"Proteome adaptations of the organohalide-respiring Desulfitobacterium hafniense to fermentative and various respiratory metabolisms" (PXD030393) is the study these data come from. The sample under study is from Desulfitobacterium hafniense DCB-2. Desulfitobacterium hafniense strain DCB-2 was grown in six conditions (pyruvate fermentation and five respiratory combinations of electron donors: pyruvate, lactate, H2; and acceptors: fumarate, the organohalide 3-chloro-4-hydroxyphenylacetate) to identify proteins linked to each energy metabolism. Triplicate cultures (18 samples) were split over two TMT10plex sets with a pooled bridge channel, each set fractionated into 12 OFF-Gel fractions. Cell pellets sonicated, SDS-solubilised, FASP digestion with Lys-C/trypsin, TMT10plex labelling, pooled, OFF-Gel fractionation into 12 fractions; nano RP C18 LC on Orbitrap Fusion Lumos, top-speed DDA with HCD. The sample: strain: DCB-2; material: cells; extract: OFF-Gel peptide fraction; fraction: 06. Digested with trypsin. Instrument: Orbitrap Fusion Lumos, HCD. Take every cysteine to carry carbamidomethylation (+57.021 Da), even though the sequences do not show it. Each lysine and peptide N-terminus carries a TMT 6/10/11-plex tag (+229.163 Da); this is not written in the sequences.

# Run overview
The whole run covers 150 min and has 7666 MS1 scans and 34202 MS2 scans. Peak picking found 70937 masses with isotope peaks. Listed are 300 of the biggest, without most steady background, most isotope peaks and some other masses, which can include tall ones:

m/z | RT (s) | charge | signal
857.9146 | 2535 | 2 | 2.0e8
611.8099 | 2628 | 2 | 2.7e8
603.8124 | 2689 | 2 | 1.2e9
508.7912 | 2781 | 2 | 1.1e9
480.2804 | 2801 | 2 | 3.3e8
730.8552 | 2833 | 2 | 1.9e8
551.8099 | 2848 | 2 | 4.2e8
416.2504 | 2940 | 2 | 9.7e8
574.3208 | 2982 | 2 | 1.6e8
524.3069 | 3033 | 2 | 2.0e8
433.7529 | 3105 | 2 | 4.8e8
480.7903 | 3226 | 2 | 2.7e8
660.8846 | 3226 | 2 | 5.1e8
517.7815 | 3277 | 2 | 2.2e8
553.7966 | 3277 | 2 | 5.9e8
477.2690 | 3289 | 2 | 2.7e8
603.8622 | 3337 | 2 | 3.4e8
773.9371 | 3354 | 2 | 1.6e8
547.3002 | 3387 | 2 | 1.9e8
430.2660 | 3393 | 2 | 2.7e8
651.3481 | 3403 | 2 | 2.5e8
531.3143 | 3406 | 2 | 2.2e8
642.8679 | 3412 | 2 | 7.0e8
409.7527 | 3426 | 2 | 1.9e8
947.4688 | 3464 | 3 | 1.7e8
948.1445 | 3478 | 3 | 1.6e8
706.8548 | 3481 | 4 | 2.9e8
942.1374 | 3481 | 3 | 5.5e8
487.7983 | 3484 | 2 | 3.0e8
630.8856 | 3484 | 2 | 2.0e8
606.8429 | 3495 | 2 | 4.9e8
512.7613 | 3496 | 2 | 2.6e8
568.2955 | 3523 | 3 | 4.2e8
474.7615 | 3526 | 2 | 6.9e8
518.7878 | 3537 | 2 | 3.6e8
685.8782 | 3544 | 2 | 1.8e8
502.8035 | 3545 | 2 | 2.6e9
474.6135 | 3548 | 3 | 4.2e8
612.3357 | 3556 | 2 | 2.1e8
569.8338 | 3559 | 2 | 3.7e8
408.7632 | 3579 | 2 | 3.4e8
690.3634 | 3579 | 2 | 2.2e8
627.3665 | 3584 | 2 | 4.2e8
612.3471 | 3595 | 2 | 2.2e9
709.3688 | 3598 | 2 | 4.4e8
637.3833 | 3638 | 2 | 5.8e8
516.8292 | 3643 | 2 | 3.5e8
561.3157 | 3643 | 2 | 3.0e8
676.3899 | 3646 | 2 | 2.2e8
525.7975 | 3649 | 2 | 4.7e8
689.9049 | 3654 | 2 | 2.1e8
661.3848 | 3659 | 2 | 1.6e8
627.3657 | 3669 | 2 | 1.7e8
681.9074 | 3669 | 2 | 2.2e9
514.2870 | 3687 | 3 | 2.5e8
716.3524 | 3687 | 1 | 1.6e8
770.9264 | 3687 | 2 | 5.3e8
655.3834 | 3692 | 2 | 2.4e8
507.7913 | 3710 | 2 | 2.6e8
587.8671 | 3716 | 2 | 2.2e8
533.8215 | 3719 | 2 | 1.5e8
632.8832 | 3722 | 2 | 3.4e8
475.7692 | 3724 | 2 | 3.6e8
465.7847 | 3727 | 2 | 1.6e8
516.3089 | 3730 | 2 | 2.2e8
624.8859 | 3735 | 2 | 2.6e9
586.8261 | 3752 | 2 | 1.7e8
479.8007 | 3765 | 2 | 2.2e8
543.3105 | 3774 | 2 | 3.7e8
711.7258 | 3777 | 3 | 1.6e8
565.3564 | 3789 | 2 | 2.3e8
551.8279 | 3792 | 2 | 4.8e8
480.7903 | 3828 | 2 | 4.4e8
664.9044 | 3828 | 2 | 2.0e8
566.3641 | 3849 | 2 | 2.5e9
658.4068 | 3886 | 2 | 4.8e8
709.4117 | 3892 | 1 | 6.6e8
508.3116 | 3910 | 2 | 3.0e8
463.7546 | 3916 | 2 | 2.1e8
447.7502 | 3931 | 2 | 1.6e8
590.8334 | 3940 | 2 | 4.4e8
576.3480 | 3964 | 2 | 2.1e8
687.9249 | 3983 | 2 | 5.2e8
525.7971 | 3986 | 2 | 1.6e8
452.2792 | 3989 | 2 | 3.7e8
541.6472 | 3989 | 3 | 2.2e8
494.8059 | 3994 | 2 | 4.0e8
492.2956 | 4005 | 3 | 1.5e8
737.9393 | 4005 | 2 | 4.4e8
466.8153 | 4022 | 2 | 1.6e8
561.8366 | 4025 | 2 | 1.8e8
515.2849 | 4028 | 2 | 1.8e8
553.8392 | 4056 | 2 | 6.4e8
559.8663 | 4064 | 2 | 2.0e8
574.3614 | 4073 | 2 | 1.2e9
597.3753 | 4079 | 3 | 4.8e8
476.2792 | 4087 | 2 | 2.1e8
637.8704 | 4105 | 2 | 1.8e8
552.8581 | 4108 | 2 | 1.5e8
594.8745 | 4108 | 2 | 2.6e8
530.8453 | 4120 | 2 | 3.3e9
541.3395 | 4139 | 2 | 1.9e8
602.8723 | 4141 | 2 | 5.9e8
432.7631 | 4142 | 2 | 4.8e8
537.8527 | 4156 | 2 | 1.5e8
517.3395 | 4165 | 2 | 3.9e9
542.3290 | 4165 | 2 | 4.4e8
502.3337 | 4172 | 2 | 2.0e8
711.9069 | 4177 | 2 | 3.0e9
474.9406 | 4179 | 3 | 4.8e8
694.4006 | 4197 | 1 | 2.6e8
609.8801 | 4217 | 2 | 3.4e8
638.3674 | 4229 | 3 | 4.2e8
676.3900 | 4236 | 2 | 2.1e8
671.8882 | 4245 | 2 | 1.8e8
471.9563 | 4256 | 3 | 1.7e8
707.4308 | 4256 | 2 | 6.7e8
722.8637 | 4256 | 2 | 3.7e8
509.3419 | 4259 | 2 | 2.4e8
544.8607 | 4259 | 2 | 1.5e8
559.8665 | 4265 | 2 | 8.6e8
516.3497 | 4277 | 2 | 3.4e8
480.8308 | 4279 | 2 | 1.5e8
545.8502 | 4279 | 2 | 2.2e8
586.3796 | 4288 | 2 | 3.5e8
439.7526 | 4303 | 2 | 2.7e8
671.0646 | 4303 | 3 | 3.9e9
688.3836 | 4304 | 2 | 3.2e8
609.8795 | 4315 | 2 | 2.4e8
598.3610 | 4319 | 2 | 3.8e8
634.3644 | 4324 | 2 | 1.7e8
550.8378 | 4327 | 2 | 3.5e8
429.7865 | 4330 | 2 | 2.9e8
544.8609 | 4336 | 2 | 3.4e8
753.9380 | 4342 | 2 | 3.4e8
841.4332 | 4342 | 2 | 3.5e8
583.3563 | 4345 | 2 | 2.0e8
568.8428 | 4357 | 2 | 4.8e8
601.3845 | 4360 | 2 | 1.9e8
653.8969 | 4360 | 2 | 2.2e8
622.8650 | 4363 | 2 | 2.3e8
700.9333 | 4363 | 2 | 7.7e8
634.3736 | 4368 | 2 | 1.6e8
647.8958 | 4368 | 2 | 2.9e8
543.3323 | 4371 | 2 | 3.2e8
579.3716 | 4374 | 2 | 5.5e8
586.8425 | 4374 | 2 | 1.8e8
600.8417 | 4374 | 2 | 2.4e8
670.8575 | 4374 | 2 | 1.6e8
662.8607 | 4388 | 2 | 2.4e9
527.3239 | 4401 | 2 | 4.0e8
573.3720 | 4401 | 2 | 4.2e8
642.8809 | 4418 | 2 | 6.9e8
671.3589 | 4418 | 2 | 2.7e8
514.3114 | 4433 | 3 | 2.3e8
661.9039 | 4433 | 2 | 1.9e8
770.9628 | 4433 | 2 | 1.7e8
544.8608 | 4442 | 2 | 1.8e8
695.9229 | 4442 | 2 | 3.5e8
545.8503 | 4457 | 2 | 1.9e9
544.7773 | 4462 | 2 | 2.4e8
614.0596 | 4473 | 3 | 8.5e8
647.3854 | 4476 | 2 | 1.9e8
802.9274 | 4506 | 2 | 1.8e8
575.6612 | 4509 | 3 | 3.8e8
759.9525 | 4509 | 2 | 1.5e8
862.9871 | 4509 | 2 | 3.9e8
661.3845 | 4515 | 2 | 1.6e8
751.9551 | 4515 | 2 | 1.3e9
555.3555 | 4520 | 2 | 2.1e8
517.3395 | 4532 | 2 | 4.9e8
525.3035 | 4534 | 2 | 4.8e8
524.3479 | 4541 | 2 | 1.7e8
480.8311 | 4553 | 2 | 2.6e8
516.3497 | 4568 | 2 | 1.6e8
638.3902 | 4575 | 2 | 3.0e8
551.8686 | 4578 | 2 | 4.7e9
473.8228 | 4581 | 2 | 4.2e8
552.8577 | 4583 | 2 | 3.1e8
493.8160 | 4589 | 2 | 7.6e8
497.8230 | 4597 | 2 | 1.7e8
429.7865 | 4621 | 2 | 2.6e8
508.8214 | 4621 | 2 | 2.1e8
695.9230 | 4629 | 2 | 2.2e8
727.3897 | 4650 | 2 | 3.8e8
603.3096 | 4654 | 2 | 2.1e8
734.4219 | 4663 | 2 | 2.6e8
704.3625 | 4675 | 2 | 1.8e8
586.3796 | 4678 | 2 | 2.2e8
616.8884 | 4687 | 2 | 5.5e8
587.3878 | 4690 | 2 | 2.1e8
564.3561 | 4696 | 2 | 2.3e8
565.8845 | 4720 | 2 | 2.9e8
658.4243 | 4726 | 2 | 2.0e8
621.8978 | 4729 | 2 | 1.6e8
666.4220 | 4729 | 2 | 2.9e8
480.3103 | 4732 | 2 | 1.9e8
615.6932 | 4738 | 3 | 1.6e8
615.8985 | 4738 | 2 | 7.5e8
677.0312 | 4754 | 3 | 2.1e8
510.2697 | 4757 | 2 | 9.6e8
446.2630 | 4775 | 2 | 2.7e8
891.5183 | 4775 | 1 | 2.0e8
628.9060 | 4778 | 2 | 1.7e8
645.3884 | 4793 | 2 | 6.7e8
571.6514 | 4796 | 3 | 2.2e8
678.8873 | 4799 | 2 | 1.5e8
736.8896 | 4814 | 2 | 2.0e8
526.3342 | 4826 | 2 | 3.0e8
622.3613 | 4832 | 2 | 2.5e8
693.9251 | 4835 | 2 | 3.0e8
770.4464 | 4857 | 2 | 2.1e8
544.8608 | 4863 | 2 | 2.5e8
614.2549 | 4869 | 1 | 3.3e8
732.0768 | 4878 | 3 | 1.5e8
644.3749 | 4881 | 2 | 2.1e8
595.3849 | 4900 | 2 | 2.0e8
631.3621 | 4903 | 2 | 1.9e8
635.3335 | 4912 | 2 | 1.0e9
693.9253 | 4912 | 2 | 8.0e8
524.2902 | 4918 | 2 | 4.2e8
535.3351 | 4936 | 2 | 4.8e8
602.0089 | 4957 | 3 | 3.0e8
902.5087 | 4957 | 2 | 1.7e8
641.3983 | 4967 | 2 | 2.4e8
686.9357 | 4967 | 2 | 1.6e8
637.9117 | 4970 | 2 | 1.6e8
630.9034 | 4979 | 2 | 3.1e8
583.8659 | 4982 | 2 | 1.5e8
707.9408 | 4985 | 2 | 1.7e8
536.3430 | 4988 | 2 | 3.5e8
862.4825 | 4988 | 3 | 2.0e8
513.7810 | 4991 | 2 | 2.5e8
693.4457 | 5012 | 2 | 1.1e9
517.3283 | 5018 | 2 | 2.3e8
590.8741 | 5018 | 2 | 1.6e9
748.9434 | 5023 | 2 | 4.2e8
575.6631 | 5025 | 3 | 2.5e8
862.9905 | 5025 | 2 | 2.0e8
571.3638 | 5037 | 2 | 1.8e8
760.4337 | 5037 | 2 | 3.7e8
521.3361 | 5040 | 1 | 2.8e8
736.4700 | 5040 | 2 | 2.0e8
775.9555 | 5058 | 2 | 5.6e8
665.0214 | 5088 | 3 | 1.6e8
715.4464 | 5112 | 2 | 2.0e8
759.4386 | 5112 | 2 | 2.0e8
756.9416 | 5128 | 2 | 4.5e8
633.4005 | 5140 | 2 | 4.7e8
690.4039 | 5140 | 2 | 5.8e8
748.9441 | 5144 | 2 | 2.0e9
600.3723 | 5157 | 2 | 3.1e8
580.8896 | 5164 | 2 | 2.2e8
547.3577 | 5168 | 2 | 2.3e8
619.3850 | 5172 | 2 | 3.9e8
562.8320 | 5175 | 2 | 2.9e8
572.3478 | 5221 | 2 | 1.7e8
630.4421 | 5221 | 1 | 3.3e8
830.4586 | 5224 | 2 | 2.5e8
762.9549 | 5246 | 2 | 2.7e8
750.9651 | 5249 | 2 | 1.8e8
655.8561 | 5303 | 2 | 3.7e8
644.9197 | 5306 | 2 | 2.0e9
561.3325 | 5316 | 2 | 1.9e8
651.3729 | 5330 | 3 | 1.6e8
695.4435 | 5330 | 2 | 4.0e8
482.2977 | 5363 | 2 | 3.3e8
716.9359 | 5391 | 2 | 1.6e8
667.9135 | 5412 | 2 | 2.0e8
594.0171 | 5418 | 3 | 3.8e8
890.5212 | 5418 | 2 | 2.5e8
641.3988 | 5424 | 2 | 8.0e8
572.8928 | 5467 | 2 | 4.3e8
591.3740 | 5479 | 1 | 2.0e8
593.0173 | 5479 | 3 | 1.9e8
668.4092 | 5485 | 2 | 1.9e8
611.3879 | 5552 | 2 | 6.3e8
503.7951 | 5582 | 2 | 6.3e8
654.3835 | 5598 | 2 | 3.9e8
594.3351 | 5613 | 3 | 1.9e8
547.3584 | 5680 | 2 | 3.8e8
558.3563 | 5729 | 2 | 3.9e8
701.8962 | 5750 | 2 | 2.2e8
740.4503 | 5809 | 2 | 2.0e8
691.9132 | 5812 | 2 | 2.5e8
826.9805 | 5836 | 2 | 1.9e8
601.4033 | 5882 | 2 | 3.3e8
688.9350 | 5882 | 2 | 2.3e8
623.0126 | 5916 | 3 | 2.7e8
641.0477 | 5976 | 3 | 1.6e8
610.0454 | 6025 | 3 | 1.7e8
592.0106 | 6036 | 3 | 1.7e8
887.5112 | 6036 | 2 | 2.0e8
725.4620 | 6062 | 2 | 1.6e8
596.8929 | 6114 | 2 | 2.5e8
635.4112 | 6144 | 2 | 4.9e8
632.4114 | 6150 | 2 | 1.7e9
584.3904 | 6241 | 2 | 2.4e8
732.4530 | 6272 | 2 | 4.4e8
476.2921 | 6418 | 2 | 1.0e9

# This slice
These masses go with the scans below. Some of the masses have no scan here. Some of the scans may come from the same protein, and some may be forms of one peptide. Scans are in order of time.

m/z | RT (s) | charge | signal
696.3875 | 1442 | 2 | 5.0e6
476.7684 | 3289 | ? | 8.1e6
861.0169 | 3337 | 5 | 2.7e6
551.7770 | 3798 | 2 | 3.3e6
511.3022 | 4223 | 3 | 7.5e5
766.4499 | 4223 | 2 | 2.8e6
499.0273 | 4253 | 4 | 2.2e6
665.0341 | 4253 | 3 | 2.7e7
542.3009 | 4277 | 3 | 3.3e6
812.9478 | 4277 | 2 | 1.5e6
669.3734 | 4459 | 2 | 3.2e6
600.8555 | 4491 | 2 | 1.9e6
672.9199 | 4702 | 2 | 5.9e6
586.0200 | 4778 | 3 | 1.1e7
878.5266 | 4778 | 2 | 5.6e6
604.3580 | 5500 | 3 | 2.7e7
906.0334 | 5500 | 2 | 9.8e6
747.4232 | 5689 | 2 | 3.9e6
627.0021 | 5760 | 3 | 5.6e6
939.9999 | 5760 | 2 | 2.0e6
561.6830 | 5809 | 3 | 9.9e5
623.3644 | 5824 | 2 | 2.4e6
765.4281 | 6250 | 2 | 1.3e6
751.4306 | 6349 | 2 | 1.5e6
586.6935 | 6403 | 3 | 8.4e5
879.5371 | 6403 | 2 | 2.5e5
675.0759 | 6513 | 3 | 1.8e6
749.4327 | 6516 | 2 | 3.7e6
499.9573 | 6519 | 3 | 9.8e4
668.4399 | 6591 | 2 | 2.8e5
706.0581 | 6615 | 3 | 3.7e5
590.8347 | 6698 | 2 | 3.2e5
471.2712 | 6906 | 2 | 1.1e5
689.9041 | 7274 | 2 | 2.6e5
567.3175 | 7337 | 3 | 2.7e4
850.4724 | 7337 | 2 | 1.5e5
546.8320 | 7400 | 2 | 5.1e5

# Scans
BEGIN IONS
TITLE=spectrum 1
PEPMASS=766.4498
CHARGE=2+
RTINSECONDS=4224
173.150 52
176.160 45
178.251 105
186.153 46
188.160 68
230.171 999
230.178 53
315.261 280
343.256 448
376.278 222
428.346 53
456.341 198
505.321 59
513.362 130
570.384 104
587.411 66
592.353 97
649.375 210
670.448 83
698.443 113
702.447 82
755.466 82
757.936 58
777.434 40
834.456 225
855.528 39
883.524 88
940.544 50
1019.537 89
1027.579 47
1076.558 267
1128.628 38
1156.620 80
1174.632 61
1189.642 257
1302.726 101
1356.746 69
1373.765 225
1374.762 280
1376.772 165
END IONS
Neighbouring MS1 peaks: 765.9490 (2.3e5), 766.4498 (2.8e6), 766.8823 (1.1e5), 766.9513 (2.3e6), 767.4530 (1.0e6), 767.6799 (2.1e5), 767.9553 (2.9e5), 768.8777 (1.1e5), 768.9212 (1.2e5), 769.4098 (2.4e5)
Identified fragments:
376.278 y1
505.321 y2
592.353 y3
649.375 y4
777.434 y5
834.456 y6
1019.537 y8
1076.558 y9
1189.642 y10
343.256 b1
456.341 b2
513.362 b3
570.384 b4
698.443 b5
755.466 b6
883.524 b7
940.544 b8
1027.579 b9
1156.620 b10
315.261 a1
428.346 a2
670.448 a5
855.528 a7
1128.628 a10
757.936 precursor-NH3++
230.171 cleaved tag
Putative peptide: LLGGQGQGSEK, probability 0.99
Protein: Flagellar motor switch protein FliM (Dhaf_4143, B8FTQ9)

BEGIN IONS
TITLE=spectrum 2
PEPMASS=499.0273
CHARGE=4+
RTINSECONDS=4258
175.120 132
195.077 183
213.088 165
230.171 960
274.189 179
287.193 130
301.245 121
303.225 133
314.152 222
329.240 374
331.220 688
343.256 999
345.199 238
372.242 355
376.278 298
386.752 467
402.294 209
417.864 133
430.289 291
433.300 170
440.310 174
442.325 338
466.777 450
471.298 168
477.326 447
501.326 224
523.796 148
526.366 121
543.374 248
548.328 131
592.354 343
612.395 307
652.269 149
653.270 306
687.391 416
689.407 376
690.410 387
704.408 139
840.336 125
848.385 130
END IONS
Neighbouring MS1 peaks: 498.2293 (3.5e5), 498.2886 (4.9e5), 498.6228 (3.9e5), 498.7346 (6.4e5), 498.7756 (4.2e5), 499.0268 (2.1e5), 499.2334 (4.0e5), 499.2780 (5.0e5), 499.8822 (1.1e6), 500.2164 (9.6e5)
Identified fragments:
175.120 y1
372.242 y5++
523.796 y8++
331.220 b1
501.326 b3
687.391 b5
303.225 a1
230.171 cleaved tag
Putative peptide: TGLADLM[+15.9949]TSDGPGKR, probability 0.90
Protein: Succinate--CoA ligase (ADP-forming) (Dhaf_3089, B8G051)

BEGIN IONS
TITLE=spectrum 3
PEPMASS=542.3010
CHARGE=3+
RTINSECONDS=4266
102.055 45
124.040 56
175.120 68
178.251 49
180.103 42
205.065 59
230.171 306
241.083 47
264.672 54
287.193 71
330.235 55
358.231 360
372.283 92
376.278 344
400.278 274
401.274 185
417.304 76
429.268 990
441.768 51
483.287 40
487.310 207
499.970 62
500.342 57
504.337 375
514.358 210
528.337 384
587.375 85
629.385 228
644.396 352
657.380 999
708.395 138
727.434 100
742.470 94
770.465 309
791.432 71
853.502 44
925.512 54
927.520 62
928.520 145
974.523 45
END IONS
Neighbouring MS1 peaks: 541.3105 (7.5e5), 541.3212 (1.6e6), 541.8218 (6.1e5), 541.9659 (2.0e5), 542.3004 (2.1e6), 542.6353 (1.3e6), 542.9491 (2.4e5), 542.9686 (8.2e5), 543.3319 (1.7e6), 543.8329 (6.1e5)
Identified fragments:
376.278 y1
504.337 y2
708.395 y4
287.193 b1
400.278 b2
528.337 b3
657.380 b4
770.465 b5
974.523 b7
487.310 y2-NH3
587.375 y3-CH4SO
644.396 y4-CH4SO
791.432 y5-CH4SO
853.502 b6-CH4SO
372.283 a2
500.342 a3
629.385 a4
742.470 a5
205.065 internal M[+15.9949]G
102.055 imm E
230.171 cleaved tag
Putative peptide: GIQELM[+15.9949]GM[+15.9949]QK, probability 0.99
Protein: Ribonuclease PH (rph, B8FVJ2)

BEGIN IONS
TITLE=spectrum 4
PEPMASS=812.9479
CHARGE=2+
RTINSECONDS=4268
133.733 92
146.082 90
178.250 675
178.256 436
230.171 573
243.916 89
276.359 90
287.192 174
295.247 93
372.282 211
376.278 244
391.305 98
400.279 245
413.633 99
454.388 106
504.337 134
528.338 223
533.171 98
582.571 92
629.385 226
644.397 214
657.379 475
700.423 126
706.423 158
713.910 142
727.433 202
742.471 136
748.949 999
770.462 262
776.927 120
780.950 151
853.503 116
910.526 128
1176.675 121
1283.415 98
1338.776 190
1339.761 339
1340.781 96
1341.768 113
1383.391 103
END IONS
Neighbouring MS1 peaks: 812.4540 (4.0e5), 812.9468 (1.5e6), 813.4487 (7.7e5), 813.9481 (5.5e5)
Same neutral mass as scan 3, in a different charge state and at about the same time. The peaks in common include scan 3's b1, b2, b3, b4, b5, y1 and y2.
Identified fragments:
376.278 y1
504.337 y2
287.192 b1
400.279 b2
528.338 b3
657.379 b4
770.462 b5
644.397 y4-CH4SO
853.503 b6-CH4SO
910.526 b7-CH4SO
372.282 a2
629.385 a4
742.471 a5
780.950 precursor-CH4SO++
230.171 cleaved tag
Putative peptide: GIQELM[+15.9949]GM[+15.9949]QK, probability 0.99
Protein: Ribonuclease PH (rph, B8FVJ2)

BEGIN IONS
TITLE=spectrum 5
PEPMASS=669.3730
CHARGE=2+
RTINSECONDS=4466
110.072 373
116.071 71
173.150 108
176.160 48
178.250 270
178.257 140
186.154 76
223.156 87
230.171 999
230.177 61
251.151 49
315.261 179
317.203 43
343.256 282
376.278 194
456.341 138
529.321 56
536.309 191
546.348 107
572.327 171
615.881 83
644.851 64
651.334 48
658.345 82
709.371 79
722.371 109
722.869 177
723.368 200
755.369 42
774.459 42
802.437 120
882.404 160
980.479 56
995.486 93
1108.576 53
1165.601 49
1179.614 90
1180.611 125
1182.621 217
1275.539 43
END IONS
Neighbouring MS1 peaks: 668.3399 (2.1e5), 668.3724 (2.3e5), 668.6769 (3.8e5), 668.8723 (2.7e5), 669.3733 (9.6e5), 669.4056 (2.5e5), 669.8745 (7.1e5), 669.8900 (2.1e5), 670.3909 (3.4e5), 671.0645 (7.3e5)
Identified fragments:
376.278 y1
536.309 y2
651.334 y3
722.371 y4
882.404 y5
995.486 y6
343.256 b1
456.341 b2
802.437 b5
315.261 a1
230.171 cleaved tag
Putative peptide: LICADCK, probability 0.99
Protein: Succinate--CoA ligase (ADP-forming) (Dhaf_3089, B8G051)

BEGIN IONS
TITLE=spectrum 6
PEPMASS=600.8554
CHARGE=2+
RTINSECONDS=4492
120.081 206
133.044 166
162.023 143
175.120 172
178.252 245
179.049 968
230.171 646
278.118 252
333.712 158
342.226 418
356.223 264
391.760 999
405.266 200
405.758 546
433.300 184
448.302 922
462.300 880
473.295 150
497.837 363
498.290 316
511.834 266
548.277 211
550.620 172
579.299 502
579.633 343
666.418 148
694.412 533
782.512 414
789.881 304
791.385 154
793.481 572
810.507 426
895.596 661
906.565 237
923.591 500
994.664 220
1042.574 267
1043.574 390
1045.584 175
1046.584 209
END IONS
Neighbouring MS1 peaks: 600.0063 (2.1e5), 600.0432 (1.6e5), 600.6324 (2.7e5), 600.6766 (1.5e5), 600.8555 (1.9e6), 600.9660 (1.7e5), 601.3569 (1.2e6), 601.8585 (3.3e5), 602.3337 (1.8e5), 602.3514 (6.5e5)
Identified fragments:
179.049 y1
278.118 y2
356.223 b4++
810.507 b5
405.758 b5++
923.591 b6
462.300 b6++
511.834 b7++
498.290 b2-NH3
694.412 b4-NH3
793.481 b5-NH3
906.565 b6-NH3
782.512 a5
895.596 a6
133.044 imm C(cam)
230.171 cleaved tag
Putative peptide: ERPVVLVC, probability 0.90
Protein: 2-succinyl-5-enolpyruvyl-6-hydroxy-3-cyclohexene-1-carboxylate synthase (menD, B8FTY8)

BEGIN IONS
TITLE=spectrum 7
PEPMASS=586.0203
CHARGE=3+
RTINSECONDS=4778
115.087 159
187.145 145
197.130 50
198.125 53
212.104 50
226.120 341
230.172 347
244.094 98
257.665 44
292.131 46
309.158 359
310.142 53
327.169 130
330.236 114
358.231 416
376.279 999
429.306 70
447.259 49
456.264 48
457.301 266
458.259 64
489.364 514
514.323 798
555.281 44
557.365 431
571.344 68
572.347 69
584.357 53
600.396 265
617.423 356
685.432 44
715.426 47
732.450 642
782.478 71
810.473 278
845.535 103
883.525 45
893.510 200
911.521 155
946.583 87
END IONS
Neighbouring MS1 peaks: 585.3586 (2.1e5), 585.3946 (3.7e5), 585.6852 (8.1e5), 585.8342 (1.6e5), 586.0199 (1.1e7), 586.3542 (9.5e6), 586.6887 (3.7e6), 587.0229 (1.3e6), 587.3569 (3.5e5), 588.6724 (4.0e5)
Identified fragments:
376.279 y1
489.364 y2
617.423 y3
732.450 y4
845.535 y5
946.583 y6
358.231 b1
457.301 b2
514.323 b3
810.473 b6
911.521 b7
600.396 y3-NH3
715.426 y4-NH3
893.510 b7-H2O
330.236 a1
429.306 a2
782.478 a6
883.525 a7
198.125 internal PQ-CO
226.120 internal PQ
244.094 internal DQ
309.158 internal PQT-H2O
327.169 internal PQT
555.281 internal PQTID
230.172 cleaved tag
Putative peptide: QVGAPQTIDQIK, probability 0.99
Protein: 2-succinyl-5-enolpyruvyl-6-hydroxy-3-cyclohexene-1-carboxylate synthase (menD, B8FTY8)

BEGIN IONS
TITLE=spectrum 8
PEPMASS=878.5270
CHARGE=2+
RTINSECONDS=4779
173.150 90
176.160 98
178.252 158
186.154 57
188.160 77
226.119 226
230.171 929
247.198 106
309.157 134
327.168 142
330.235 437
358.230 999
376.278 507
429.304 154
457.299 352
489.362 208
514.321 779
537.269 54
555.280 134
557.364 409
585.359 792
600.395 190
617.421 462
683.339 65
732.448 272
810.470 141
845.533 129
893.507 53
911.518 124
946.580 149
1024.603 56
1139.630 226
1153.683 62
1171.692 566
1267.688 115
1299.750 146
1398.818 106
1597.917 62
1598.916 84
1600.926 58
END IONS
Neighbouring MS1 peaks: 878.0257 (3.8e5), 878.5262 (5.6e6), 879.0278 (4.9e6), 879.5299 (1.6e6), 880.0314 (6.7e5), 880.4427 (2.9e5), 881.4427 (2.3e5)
The same neutral mass as scan 7, at another charge and at about the same time. Recurring here: scan 7's b6, b7, y1, y2, y3, y4, y5 and y6.
Identified fragments:
376.278 y1
489.362 y2
617.421 y3
732.448 y4
845.533 y5
946.580 y6
1171.692 y8
1299.750 y10
1398.818 y11
358.230 b1
457.299 b2
514.321 b3
585.359 b4
810.470 b6
911.518 b7
1024.603 b8
1139.630 b9
1267.688 b10
600.395 y3-NH3
1153.683 y8-H2O
893.507 b7-H2O
330.235 a1
429.304 a2
557.364 a4
226.119 internal PQ
309.157 internal PQT-H2O
327.168 internal PQT
555.280 internal PQTID
683.339 internal PQTIDQ
230.171 cleaved tag
Putative peptide: QVGAPQTIDQIK, probability 0.99
Protein: 2-succinyl-5-enolpyruvyl-6-hydroxy-3-cyclohexene-1-carboxylate synthase (menD, B8FTY8)

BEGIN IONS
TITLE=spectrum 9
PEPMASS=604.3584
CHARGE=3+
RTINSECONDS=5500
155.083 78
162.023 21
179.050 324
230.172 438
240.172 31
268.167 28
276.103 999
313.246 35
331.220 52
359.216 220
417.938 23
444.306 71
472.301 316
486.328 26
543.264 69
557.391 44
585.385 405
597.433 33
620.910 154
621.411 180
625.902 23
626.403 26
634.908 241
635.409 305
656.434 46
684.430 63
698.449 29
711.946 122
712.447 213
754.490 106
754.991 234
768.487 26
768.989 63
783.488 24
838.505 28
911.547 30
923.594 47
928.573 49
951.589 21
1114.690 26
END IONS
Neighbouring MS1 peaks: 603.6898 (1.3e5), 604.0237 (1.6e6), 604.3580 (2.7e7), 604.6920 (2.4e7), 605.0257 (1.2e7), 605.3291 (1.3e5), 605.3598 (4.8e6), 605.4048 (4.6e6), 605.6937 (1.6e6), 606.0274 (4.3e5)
Identified fragments:
179.050 y1
276.103 y2
543.264 y5
359.216 b1
472.301 b2
585.385 b3
783.488 b5
911.547 b6
634.908 b7++
711.946 b9++
768.487 b10++
625.902 b7-H2O++
331.220 a1
444.306 a2
557.391 a3
155.083 internal PG
268.167 internal PGL
486.328 internal QK
684.430 internal PTQK
838.505 internal PTQKPG
230.172 cleaved tag
626.403 b7-H2O++ isotope
635.409 b7++ isotope
Putative peptide: EILPTQKPGLPC, probability 0.99
Protein: Succinate--CoA ligase (ADP-forming) (Dhaf_3089, B8G051)

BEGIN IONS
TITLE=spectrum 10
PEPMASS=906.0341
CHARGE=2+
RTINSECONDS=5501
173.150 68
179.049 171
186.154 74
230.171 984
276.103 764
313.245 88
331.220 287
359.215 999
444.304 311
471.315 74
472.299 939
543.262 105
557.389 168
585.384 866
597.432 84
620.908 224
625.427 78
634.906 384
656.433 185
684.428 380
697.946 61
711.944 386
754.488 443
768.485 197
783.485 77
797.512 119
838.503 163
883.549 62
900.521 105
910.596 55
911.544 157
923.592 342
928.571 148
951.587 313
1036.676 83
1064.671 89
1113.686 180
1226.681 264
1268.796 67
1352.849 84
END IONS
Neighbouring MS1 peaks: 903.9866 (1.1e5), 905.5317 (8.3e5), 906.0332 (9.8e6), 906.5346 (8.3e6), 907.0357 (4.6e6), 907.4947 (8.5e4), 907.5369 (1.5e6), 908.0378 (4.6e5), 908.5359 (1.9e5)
Same neutral mass as scan 9, at another charge and at about the same time. Shared peaks include scan 9's b5, b6, b7++, b9++, b10++, y1, y2 and y5.
Identified fragments:
179.049 y1
276.103 y2
543.262 y5
900.521 y6
1226.681 y9
359.215 b1
472.299 b2
585.384 b3
783.485 b5
911.544 b6
1268.796 b7
634.906 b7++
711.944 b9++
768.485 b10++
331.220 a1
444.304 a2
557.389 a3
883.549 a6
625.427 internal KPGL
684.428 internal PTQK
838.503 internal PTQKPG
230.171 cleaved tag
Putative peptide: EILPTQKPGLPC, probability 0.99
Protein: Succinate--CoA ligase (ADP-forming) (Dhaf_3089, B8G051)

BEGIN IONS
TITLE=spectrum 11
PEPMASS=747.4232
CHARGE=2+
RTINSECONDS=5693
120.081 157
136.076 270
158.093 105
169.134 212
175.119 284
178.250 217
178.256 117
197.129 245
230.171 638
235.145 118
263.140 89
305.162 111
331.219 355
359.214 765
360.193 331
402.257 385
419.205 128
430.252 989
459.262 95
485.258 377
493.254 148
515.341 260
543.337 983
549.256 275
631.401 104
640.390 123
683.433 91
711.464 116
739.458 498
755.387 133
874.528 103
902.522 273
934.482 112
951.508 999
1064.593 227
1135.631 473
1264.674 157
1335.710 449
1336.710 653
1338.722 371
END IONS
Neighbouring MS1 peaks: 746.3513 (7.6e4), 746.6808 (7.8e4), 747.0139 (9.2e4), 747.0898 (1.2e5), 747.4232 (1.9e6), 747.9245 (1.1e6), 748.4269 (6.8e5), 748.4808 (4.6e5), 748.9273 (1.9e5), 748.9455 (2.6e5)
Identified fragments:
175.119 y1
493.254 y4
755.387 y6
951.508 y8
1064.593 y9
1135.631 y10
359.214 b1
430.252 b2
543.337 b3
640.390 b4
739.458 b5
902.522 b6
158.093 y1-NH3
305.162 y2-NH3
419.205 y3-NH3
934.482 y8-NH3
331.219 a1
402.257 a2
515.341 a3
711.464 a5
874.528 a6
169.134 internal PV-CO
197.129 internal PV
235.145 internal VY-CO
263.140 internal VY
360.193 internal PVY
459.262 internal PVYV
120.081 imm F
136.076 imm Y
230.171 cleaved tag
Putative peptide: EALPVYVGNFR, probability 0.99
Protein: Flagellar motor switch protein FliM (Dhaf_4143, B8FTQ9)

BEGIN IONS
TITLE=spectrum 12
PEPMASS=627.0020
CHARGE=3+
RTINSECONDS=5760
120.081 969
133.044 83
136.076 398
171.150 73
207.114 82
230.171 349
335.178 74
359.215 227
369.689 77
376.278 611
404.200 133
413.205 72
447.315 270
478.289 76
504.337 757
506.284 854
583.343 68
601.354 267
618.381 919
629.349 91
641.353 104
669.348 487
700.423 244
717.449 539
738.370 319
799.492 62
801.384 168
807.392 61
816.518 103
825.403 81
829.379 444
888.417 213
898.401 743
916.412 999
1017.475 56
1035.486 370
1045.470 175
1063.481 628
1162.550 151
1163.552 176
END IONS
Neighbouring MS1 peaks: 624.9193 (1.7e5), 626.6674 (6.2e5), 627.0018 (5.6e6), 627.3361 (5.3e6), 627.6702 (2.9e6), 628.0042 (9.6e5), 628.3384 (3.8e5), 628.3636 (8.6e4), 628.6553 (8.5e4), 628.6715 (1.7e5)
Identified fragments:
376.278 y1
447.315 y2
504.337 y3
618.381 y4
717.449 y5
816.518 y6
359.215 b1
506.284 b2
669.348 b3
829.379 b4
916.412 b5
1063.481 b6
1162.550 b7
601.354 y4-NH3
700.423 y5-NH3
799.492 y6-NH3
898.401 b5-H2O
1045.470 b6-H2O
478.289 a2
641.353 a3
801.384 a4
888.417 a5
1035.486 a6
120.081 imm F
133.044 imm C(cam)
136.076 imm Y
230.171 cleaved tag
1163.552 b7 isotope
Putative peptide: EFYCSFVVNGAK, probability 0.99
Protein: Succinate--CoA ligase (ADP-forming) (Dhaf_3089, B8G051)

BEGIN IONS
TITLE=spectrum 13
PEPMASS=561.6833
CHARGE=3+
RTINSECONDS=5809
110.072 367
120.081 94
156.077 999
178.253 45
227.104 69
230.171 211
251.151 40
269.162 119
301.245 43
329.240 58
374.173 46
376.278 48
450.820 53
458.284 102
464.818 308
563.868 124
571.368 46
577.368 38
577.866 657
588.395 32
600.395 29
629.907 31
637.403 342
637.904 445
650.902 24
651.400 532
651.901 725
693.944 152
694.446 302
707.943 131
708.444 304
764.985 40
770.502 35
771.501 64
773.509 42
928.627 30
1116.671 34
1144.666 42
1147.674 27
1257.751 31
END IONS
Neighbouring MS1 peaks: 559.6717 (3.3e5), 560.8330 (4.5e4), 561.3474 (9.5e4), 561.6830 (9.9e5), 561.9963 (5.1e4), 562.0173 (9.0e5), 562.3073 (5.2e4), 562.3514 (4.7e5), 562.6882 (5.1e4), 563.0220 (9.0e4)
Identified fragments:
156.077 y1
269.162 y2
329.240 b1
458.284 b2
571.368 b3
928.627 b4
464.818 b4++
577.866 b6++
651.400 b7++
707.943 b8++
251.151 y2-H2O
301.245 a1
227.104 internal PE
374.173 internal PEF
600.395 internal ELK
110.072 imm H
120.081 imm F
230.171 cleaved tag
651.901 b7++ isotope
Putative peptide: VELKPEFIIH, probability 0.99
Protein: 2-succinyl-5-enolpyruvyl-6-hydroxy-3-cyclohexene-1-carboxylate synthase (menD, B8FTY8)

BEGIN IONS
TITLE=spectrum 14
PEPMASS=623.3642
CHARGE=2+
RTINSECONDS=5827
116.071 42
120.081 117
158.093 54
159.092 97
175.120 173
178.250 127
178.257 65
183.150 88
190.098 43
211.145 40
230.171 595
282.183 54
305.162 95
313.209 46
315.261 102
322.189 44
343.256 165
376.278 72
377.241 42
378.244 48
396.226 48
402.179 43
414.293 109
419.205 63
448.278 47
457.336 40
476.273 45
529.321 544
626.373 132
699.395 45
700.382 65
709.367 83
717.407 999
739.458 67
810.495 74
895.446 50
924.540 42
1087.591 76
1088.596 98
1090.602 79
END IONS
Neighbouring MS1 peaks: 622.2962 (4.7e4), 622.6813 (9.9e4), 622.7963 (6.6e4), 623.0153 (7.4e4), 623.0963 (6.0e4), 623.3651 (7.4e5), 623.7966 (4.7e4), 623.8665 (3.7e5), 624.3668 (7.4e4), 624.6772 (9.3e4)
Identified fragments:
175.120 y1
322.189 y2
717.407 y6
343.256 b1
414.293 b2
529.321 b3
626.373 b4
739.458 b5
810.495 b6
924.540 b7
158.093 y1-NH3
305.162 y2-NH3
419.205 y3-NH3
700.382 y6-NH3
315.261 a1
183.150 internal PL-CO
211.145 internal PL
282.183 internal PLA
396.226 internal PLAN
120.081 imm F
230.171 cleaved tag
Putative peptide: LADPLANFR, probability 0.99
Protein: 2-succinyl-5-enolpyruvyl-6-hydroxy-3-cyclohexene-1-carboxylate synthase (menD, B8FTY8)

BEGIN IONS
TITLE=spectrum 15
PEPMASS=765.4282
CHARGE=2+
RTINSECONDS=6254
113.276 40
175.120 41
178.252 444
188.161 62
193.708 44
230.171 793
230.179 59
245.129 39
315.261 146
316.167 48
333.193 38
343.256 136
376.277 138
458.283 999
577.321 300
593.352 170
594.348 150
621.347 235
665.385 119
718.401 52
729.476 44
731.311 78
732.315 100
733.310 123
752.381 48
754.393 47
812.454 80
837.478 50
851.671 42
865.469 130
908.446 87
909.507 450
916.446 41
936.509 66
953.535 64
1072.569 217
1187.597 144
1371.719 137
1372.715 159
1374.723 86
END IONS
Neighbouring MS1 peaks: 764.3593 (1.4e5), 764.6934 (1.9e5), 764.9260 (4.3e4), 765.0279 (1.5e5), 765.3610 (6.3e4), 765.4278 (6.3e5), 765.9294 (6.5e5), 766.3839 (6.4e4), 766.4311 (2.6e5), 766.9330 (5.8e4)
Identified fragments:
376.277 y1
594.348 y2
665.385 y3
812.454 y4
909.507 y5
1072.569 y6
1187.597 y7
343.256 b1
458.283 b2
621.347 b3
718.401 b4
865.469 b5
936.509 b6
577.321 y2-NH3
315.261 a1
593.352 a3
837.478 a5
245.129 internal PF
316.167 internal PFA
230.171 cleaved tag
Putative peptide: LDYPFAW[+31.9898]K, probability 0.90
Protein: 2-succinyl-5-enolpyruvyl-6-hydroxy-3-cyclohexene-1-carboxylate synthase (menD, B8FTY8)

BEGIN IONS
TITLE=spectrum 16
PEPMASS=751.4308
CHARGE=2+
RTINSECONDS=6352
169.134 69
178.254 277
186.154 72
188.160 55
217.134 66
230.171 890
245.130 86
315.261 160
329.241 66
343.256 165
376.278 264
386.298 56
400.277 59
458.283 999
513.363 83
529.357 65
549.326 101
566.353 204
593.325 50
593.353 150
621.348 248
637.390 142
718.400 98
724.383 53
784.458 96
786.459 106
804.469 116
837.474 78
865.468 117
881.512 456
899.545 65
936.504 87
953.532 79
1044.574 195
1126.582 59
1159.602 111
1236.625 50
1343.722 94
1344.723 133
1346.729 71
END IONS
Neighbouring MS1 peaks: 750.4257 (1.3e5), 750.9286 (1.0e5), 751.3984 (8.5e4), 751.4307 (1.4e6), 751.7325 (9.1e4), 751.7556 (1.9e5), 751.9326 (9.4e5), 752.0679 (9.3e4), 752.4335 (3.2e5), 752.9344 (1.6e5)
Against scan 15, the neutral mass is about 27.99 Da lighter. Shared peaks include that scan's b1, b2, b3, b4, b5, b6 and y1. Shifted by that mass: scan 15's y2 to 566.353, y3 to 637.390, y4 to 784.458, y5 to 881.512, y6 to 1044.574.
Identified fragments:
376.278 y1
566.353 y2
637.390 y3
784.458 y4
881.512 y5
1044.574 y6
1159.602 y7
343.256 b1
458.283 b2
621.348 b3
718.400 b4
865.468 b5
936.504 b6
1126.582 b7
549.326 y2-NH3
315.261 a1
593.353 a3
837.474 a5
217.134 internal PF-CO
245.130 internal PF
230.171 cleaved tag
Putative peptide: LDYPFAW[+3.9949]K, probability 0.90
Protein: 2-succinyl-5-enolpyruvyl-6-hydroxy-3-cyclohexene-1-carboxylate synthase (menD, B8FTY8)

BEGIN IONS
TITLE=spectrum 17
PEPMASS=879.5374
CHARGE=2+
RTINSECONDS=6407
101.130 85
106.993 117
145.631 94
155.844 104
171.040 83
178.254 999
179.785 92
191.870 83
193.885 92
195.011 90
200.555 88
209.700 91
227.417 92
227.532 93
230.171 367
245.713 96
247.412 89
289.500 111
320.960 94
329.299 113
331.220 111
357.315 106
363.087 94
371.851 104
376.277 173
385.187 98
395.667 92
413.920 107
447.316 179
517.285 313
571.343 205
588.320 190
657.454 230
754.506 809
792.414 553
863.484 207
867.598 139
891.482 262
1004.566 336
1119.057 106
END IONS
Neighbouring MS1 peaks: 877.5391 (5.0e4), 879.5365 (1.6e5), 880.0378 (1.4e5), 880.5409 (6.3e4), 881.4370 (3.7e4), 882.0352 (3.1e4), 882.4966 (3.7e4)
Identified fragments:
376.277 y1
447.316 y2
657.454 y4
754.506 y5
867.598 y6
331.220 b1
517.285 b3
588.320 b4
792.414 b6
891.482 b7
1004.566 b8
863.484 a7
230.171 cleaved tag
Putative peptide: TADAFGVLPPIAK, probability 0.99
Protein: Phosphoenolpyruvate carboxykinase (ATP) (pckA, B8FZX0)

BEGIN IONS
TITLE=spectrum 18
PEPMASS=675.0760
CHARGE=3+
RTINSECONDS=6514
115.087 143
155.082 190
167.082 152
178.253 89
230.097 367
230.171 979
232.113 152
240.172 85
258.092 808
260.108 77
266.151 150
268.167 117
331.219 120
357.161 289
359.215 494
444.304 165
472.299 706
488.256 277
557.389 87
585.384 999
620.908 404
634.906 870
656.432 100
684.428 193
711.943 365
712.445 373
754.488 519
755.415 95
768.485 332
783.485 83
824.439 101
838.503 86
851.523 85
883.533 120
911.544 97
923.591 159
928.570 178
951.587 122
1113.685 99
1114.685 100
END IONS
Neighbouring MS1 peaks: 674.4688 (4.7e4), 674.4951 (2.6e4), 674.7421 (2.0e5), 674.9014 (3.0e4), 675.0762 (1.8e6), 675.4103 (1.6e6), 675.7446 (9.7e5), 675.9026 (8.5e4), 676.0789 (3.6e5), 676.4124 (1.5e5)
Compared with scan 10, this peptide measures about 212.15 Da heavier. The peaks in common include scan 10's b1, b2, b3, b5, b6, b7++, b9++ and b10++. Shifted by that mass: that scan's y2 to 488.256 (y4 here), y5 to 755.415 (y7 here).
Identified fragments:
488.256 y4
755.415 y7
359.215 b1
472.299 b2
585.384 b3
783.485 b5
911.544 b6
634.906 b7++
711.943 b9++
768.485 b10++
331.219 a1
444.304 a2
557.389 a3
155.082 internal PG
230.097 internal PC-CO
232.113 internal CV-CO
258.092 internal PC
260.108 internal CV
268.167 internal PGL
357.161 internal PCV
684.428 internal PTQK
838.503 internal PTQKPG
230.171 cleaved tag
712.445 b9++ isotope
Putative peptide: EILPTQKPGLPCVL, probability 0.99
Protein: Succinate--CoA ligase (ADP-forming) (Dhaf_3089, B8G051)

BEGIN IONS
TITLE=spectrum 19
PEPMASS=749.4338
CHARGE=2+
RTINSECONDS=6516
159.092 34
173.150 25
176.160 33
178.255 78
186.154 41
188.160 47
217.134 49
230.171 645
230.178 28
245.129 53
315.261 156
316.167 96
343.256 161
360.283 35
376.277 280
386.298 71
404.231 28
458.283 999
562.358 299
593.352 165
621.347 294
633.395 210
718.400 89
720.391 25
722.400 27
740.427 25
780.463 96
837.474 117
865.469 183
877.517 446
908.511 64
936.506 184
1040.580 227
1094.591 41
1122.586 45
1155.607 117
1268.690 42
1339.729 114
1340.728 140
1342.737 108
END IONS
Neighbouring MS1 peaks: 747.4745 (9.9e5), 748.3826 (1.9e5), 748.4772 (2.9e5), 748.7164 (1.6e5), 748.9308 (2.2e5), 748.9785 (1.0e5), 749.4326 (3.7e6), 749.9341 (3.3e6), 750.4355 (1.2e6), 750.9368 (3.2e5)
Compared with scan 16, this peptide measures about 3.99 Da lighter. Recurring here: that scan's b1, b2, b3, b4, b5, b6 and y1. Moved by the same mass: scan 16's b7 to 1122.586, y2 to 562.358, y3 to 633.395, y4 to 780.463, y5 to 877.517.
Identified fragments:
376.277 y1
562.358 y2
633.395 y3
780.463 y4
877.517 y5
1040.580 y6
1155.607 y7
343.256 b1
458.283 b2
621.347 b3
718.400 b4
865.469 b5
936.506 b6
1122.586 b7
315.261 a1
593.352 a3
837.474 a5
908.511 a6
1094.591 a7
740.427 precursor-H2O++
217.134 internal PF-CO
245.129 internal PF
316.167 internal PFA
159.092 imm W
230.171 cleaved tag
Putative peptide: LDYPFAWK, probability 0.99
Protein: 2-succinyl-5-enolpyruvyl-6-hydroxy-3-cyclohexene-1-carboxylate synthase (menD, B8FTY8)

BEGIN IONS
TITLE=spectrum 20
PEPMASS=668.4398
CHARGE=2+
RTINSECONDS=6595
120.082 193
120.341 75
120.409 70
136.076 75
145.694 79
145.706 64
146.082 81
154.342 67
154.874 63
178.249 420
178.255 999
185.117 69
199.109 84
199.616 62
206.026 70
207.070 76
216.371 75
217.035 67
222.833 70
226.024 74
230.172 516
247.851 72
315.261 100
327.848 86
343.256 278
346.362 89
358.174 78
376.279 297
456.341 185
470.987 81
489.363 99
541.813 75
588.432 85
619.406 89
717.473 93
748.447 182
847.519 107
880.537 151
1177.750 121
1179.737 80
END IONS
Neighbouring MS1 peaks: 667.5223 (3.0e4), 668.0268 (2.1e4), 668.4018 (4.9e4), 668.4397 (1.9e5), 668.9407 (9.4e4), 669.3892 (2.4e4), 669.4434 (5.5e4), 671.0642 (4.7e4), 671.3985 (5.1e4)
Identified fragments:
376.279 y1
489.363 y2
588.432 y3
717.473 y4
880.537 y5
343.256 b1
456.341 b2
619.406 b3
748.447 b4
847.519 b5
315.261 a1
136.076 imm Y
230.172 cleaved tag
Putative peptide: LLYEVLK, probability 0.99
Protein: RQC P-site tRNA stabilizing factor (rqcP, B8FZC2)

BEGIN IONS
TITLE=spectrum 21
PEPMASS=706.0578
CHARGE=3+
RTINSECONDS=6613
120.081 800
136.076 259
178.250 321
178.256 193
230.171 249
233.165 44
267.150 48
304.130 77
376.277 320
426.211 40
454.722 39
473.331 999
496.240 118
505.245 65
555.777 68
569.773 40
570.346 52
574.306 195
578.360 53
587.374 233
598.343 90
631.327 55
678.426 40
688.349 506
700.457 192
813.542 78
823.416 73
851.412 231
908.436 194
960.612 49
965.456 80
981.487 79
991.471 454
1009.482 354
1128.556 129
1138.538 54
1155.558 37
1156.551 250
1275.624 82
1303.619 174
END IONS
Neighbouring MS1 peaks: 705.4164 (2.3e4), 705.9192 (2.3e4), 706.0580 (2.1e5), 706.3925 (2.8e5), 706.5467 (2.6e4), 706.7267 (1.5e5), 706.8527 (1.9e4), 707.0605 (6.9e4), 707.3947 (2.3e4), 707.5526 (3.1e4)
Identified fragments:
376.277 y1
473.331 y2
587.374 y3
700.457 y4
813.542 y5
960.612 y6
574.306 b4
631.327 b5
688.349 b6
851.412 b7
908.436 b8
1009.482 b9
1156.551 b10
1303.619 b11
570.346 y3-NH3
991.471 b9-H2O
1138.538 b10-H2O
823.416 a7
981.487 a9
1128.556 a10
1275.624 a11
120.081 imm F
136.076 imm Y
230.171 cleaved tag
Putative peptide: TGADGGYGTFFILNPK, probability 0.99
Protein: Cobyrinic acid ac-diamide synthase (Dhaf_3793, B8FRP9)

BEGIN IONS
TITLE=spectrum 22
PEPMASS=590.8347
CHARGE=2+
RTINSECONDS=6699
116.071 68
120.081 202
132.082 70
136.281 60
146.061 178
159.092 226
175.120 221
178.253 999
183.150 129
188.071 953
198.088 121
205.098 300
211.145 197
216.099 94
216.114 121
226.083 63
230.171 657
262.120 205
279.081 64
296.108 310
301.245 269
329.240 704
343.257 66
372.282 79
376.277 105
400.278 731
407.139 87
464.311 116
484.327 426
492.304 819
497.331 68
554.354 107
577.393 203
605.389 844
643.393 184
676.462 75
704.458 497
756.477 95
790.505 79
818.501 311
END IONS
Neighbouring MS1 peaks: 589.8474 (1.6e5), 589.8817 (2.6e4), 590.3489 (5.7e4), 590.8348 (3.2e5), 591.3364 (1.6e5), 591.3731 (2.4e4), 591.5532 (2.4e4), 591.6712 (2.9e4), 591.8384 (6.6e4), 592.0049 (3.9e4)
Identified fragments:
205.098 y1
262.120 y2
329.240 b1
492.304 b2
605.389 b3
704.458 b4
818.501 b5
301.245 a1
464.311 a2
577.393 a3
676.462 a4
790.505 a5
198.088 internal NT-H2O
216.099 internal NT
159.092 imm W
230.171 cleaved tag
Putative peptide: VYLVNTGW, probability 0.99
Protein: Phosphoenolpyruvate carboxykinase (ATP) (pckA, B8FZX0)

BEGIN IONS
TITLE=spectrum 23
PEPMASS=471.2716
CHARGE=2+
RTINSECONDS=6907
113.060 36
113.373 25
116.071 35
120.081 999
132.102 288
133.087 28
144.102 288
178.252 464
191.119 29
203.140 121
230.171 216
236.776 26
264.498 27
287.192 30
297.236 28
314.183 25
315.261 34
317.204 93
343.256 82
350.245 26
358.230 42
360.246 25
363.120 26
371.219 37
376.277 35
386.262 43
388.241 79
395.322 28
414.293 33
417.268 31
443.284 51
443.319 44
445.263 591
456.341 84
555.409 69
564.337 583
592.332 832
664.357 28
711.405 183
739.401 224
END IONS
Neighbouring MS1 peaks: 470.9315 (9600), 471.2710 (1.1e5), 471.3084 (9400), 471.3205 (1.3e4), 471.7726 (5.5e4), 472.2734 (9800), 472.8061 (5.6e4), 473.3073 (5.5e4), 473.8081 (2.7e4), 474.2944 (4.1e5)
Identified fragments:
132.102 y1
203.140 y2
317.204 b1
388.241 b2
445.263 b3
592.332 b4
739.401 b5
360.246 a2
417.268 a3
564.337 a4
711.405 a5
120.081 imm F
230.171 cleaved tag
Putative peptide: SAGFFAL, probability 0.99
Protein: 2-succinyl-5-enolpyruvyl-6-hydroxy-3-cyclohexene-1-carboxylate synthase (menD, B8FTY8)

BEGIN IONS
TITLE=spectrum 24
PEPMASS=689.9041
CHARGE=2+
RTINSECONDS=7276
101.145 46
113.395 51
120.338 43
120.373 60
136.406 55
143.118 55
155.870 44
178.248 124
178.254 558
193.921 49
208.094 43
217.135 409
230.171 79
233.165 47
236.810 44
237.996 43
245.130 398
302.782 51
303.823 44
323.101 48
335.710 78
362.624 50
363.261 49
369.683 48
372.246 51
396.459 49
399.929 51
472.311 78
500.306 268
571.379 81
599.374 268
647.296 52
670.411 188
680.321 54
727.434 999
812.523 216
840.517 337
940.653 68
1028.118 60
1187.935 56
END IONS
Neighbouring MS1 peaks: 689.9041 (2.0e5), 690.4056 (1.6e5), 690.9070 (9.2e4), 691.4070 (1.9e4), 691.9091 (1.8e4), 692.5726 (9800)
Identified fragments:
372.246 b2
500.306 b3
599.374 b4
670.411 b5
727.434 b6
840.517 b7
472.311 a3
571.379 a4
812.523 a7
217.135 internal PF-CO
245.130 internal PF
230.171 cleaved tag
Putative peptide: AAQVAGIPFIY, probability 0.99
Protein: HAD-superfamily hydrolase, subfamily IA, variant 1 (Dhaf_1082, B8FZR8)

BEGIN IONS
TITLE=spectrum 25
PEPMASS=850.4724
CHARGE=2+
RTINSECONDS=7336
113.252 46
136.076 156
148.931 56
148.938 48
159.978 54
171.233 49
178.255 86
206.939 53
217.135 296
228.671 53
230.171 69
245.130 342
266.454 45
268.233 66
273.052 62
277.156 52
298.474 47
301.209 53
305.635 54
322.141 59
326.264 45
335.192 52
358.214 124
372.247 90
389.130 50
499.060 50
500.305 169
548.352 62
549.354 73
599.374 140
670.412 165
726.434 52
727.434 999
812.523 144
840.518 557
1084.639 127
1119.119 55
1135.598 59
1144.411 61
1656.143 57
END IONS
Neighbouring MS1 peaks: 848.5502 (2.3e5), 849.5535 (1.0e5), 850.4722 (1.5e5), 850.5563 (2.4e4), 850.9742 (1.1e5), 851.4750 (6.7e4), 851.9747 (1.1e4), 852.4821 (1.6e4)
Against scan 24, the neutral mass is about 321.14 Da heavier. Shared peaks include scan 24's b2, b3, b4, b5, b6 and b7.
Identified fragments:
301.209 b1
372.247 b2
500.305 b3
599.374 b4
670.412 b5
727.434 b6
840.518 b7
1084.639 b9
322.141 y3-H2O
812.523 a7
217.135 internal PF-CO
245.130 internal PF
277.156 internal IY
358.214 internal IPF
136.076 imm Y
230.171 cleaved tag
Putative peptide: AAQVAGIPFIYASY, probability 0.99
Protein: HAD-superfamily hydrolase, subfamily IA, variant 1 (Dhaf_1082, B8FZR8)

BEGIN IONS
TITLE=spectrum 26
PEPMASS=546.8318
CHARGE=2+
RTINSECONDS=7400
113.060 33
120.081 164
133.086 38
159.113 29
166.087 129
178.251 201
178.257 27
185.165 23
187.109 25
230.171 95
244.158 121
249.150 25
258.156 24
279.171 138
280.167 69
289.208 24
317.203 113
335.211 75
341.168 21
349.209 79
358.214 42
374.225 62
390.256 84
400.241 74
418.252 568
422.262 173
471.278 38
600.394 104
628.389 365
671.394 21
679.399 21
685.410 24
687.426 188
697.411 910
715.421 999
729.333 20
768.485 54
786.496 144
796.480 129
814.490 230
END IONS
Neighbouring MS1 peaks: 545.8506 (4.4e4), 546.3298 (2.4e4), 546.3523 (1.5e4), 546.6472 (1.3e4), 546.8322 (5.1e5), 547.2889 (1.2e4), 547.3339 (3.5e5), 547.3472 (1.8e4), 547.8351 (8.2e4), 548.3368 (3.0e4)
Identified fragments:
166.087 y1
279.171 y2
317.203 b1
418.252 b2
628.389 b4
715.421 b5
814.490 b6
400.241 b2-H2O
697.411 b5-H2O
796.480 b6-H2O
289.208 a1
390.256 a2
600.394 a4
687.426 a5
786.496 a6
159.113 internal SV-CO
187.109 internal SV
120.081 imm F
230.171 cleaved tag
Putative peptide: STPLSVLF, probability 0.99
Protein: 2-succinyl-5-enolpyruvyl-6-hydroxy-3-cyclohexene-1-carboxylate synthase (menD, B8FTY8)

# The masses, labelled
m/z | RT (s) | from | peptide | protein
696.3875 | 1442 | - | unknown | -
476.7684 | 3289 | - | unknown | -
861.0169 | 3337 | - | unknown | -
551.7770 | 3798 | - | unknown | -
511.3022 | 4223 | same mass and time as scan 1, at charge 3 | LLGGQGQGSEK | Flagellar motor switch protein FliM (B8FTQ9)
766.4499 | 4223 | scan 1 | LLGGQGQGSEK | Flagellar motor switch protein FliM (B8FTQ9)
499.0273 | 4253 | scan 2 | TGLADLM[+15.9949]TSDGPGKR | Succinate--CoA ligase (ADP-forming) (B8G051)
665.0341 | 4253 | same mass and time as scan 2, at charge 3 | TGLADLM[+15.9949]TSDGPGKR | Succinate--CoA ligase (ADP-forming) (B8G051)
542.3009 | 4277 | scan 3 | GIQELM[+15.9949]GM[+15.9949]QK | rph
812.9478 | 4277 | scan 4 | GIQELM[+15.9949]GM[+15.9949]QK | rph
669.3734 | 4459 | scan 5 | LICADCK | Succinate--CoA ligase (ADP-forming) (B8G051)
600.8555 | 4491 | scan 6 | ERPVVLVC | menD
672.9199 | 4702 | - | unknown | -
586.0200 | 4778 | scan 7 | QVGAPQTIDQIK | menD
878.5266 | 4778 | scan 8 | QVGAPQTIDQIK | menD
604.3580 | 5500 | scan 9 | EILPTQKPGLPC | Succinate--CoA ligase (ADP-forming) (B8G051)
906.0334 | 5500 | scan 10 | EILPTQKPGLPC | Succinate--CoA ligase (ADP-forming) (B8G051)
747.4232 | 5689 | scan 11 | EALPVYVGNFR | Flagellar motor switch protein FliM (B8FTQ9)
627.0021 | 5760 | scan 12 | EFYCSFVVNGAK | Succinate--CoA ligase (ADP-forming) (B8G051)
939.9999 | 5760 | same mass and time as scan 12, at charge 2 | EFYCSFVVNGAK | Succinate--CoA ligase (ADP-forming) (B8G051)
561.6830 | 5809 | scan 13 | VELKPEFIIH | menD
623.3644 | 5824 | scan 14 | LADPLANFR | menD
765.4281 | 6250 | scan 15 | LDYPFAW[+31.9898]K | menD
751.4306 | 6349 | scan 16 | LDYPFAW[+3.9949]K | menD
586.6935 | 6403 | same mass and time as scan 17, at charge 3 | TADAFGVLPPIAK | pckA
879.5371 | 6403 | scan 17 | TADAFGVLPPIAK | pckA
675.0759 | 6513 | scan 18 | EILPTQKPGLPCVL | Succinate--CoA ligase (ADP-forming) (B8G051)
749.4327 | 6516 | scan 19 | LDYPFAWK | menD
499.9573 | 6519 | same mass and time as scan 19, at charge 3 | LDYPFAWK | menD
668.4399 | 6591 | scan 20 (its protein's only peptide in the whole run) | LLYEVLK | rqcP (rests on one peptide)
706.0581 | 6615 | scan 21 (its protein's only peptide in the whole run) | TGADGGYGTFFILNPK | Cobyrinic acid ac-diamide synthase (B8FRP9) (rests on one peptide)
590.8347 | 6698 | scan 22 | VYLVNTGW | pckA
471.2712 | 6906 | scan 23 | SAGFFAL | menD
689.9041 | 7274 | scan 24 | AAQVAGIPFIY | HAD-superfamily hydrolase, subfamily IA, variant 1 (B8FZR8)
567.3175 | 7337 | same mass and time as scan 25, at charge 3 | AAQVAGIPFIYASY | HAD-superfamily hydrolase, subfamily IA, variant 1 (B8FZR8)
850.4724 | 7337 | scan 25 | AAQVAGIPFIYASY | HAD-superfamily hydrolase, subfamily IA, variant 1 (B8FZR8)
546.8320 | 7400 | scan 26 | STPLSVLF | menD

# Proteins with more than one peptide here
- Scans 1 and 11: 2 peptides of Flagellar motor switch protein FliM (Dhaf_4143, B8FTQ9). These scans cover residues 131-141 and 292-302 of its 331 residues.
- Scans 2, 5, 9, 10, 12 and 18: 5 peptides of Succinate--CoA ligase (ADP-forming) (Dhaf_3089, B8G051). These scans cover residues 100-111, 201-207, 347-360 and 376-390 of its 425 residues.
- Scans 6, 7, 8, 13, 14, 15, 16, 19, 23 and 26: 7 peptides of 2-succinyl-5-enolpyruvyl-6-hydroxy-3-cyclohexene-1-carboxylate synthase (menD, B8FTY8). These scans cover residues 28-35, 50-56, 63-70, 106-117, 185-192, 238-246 and 268-277 of its 550 residues.
- Scans 17 and 22: 2 peptides of Phosphoenolpyruvate carboxykinase (ATP) (pckA, B8FZX0). These scans cover residues 332-344 and 407-414 of its 513 residues.
- Scans 24 and 25: 2 peptides of HAD-superfamily hydrolase, subfamily IA, variant 1 (Dhaf_1082, B8FZR8). These scans cover residues 189-202 of its 225 residues.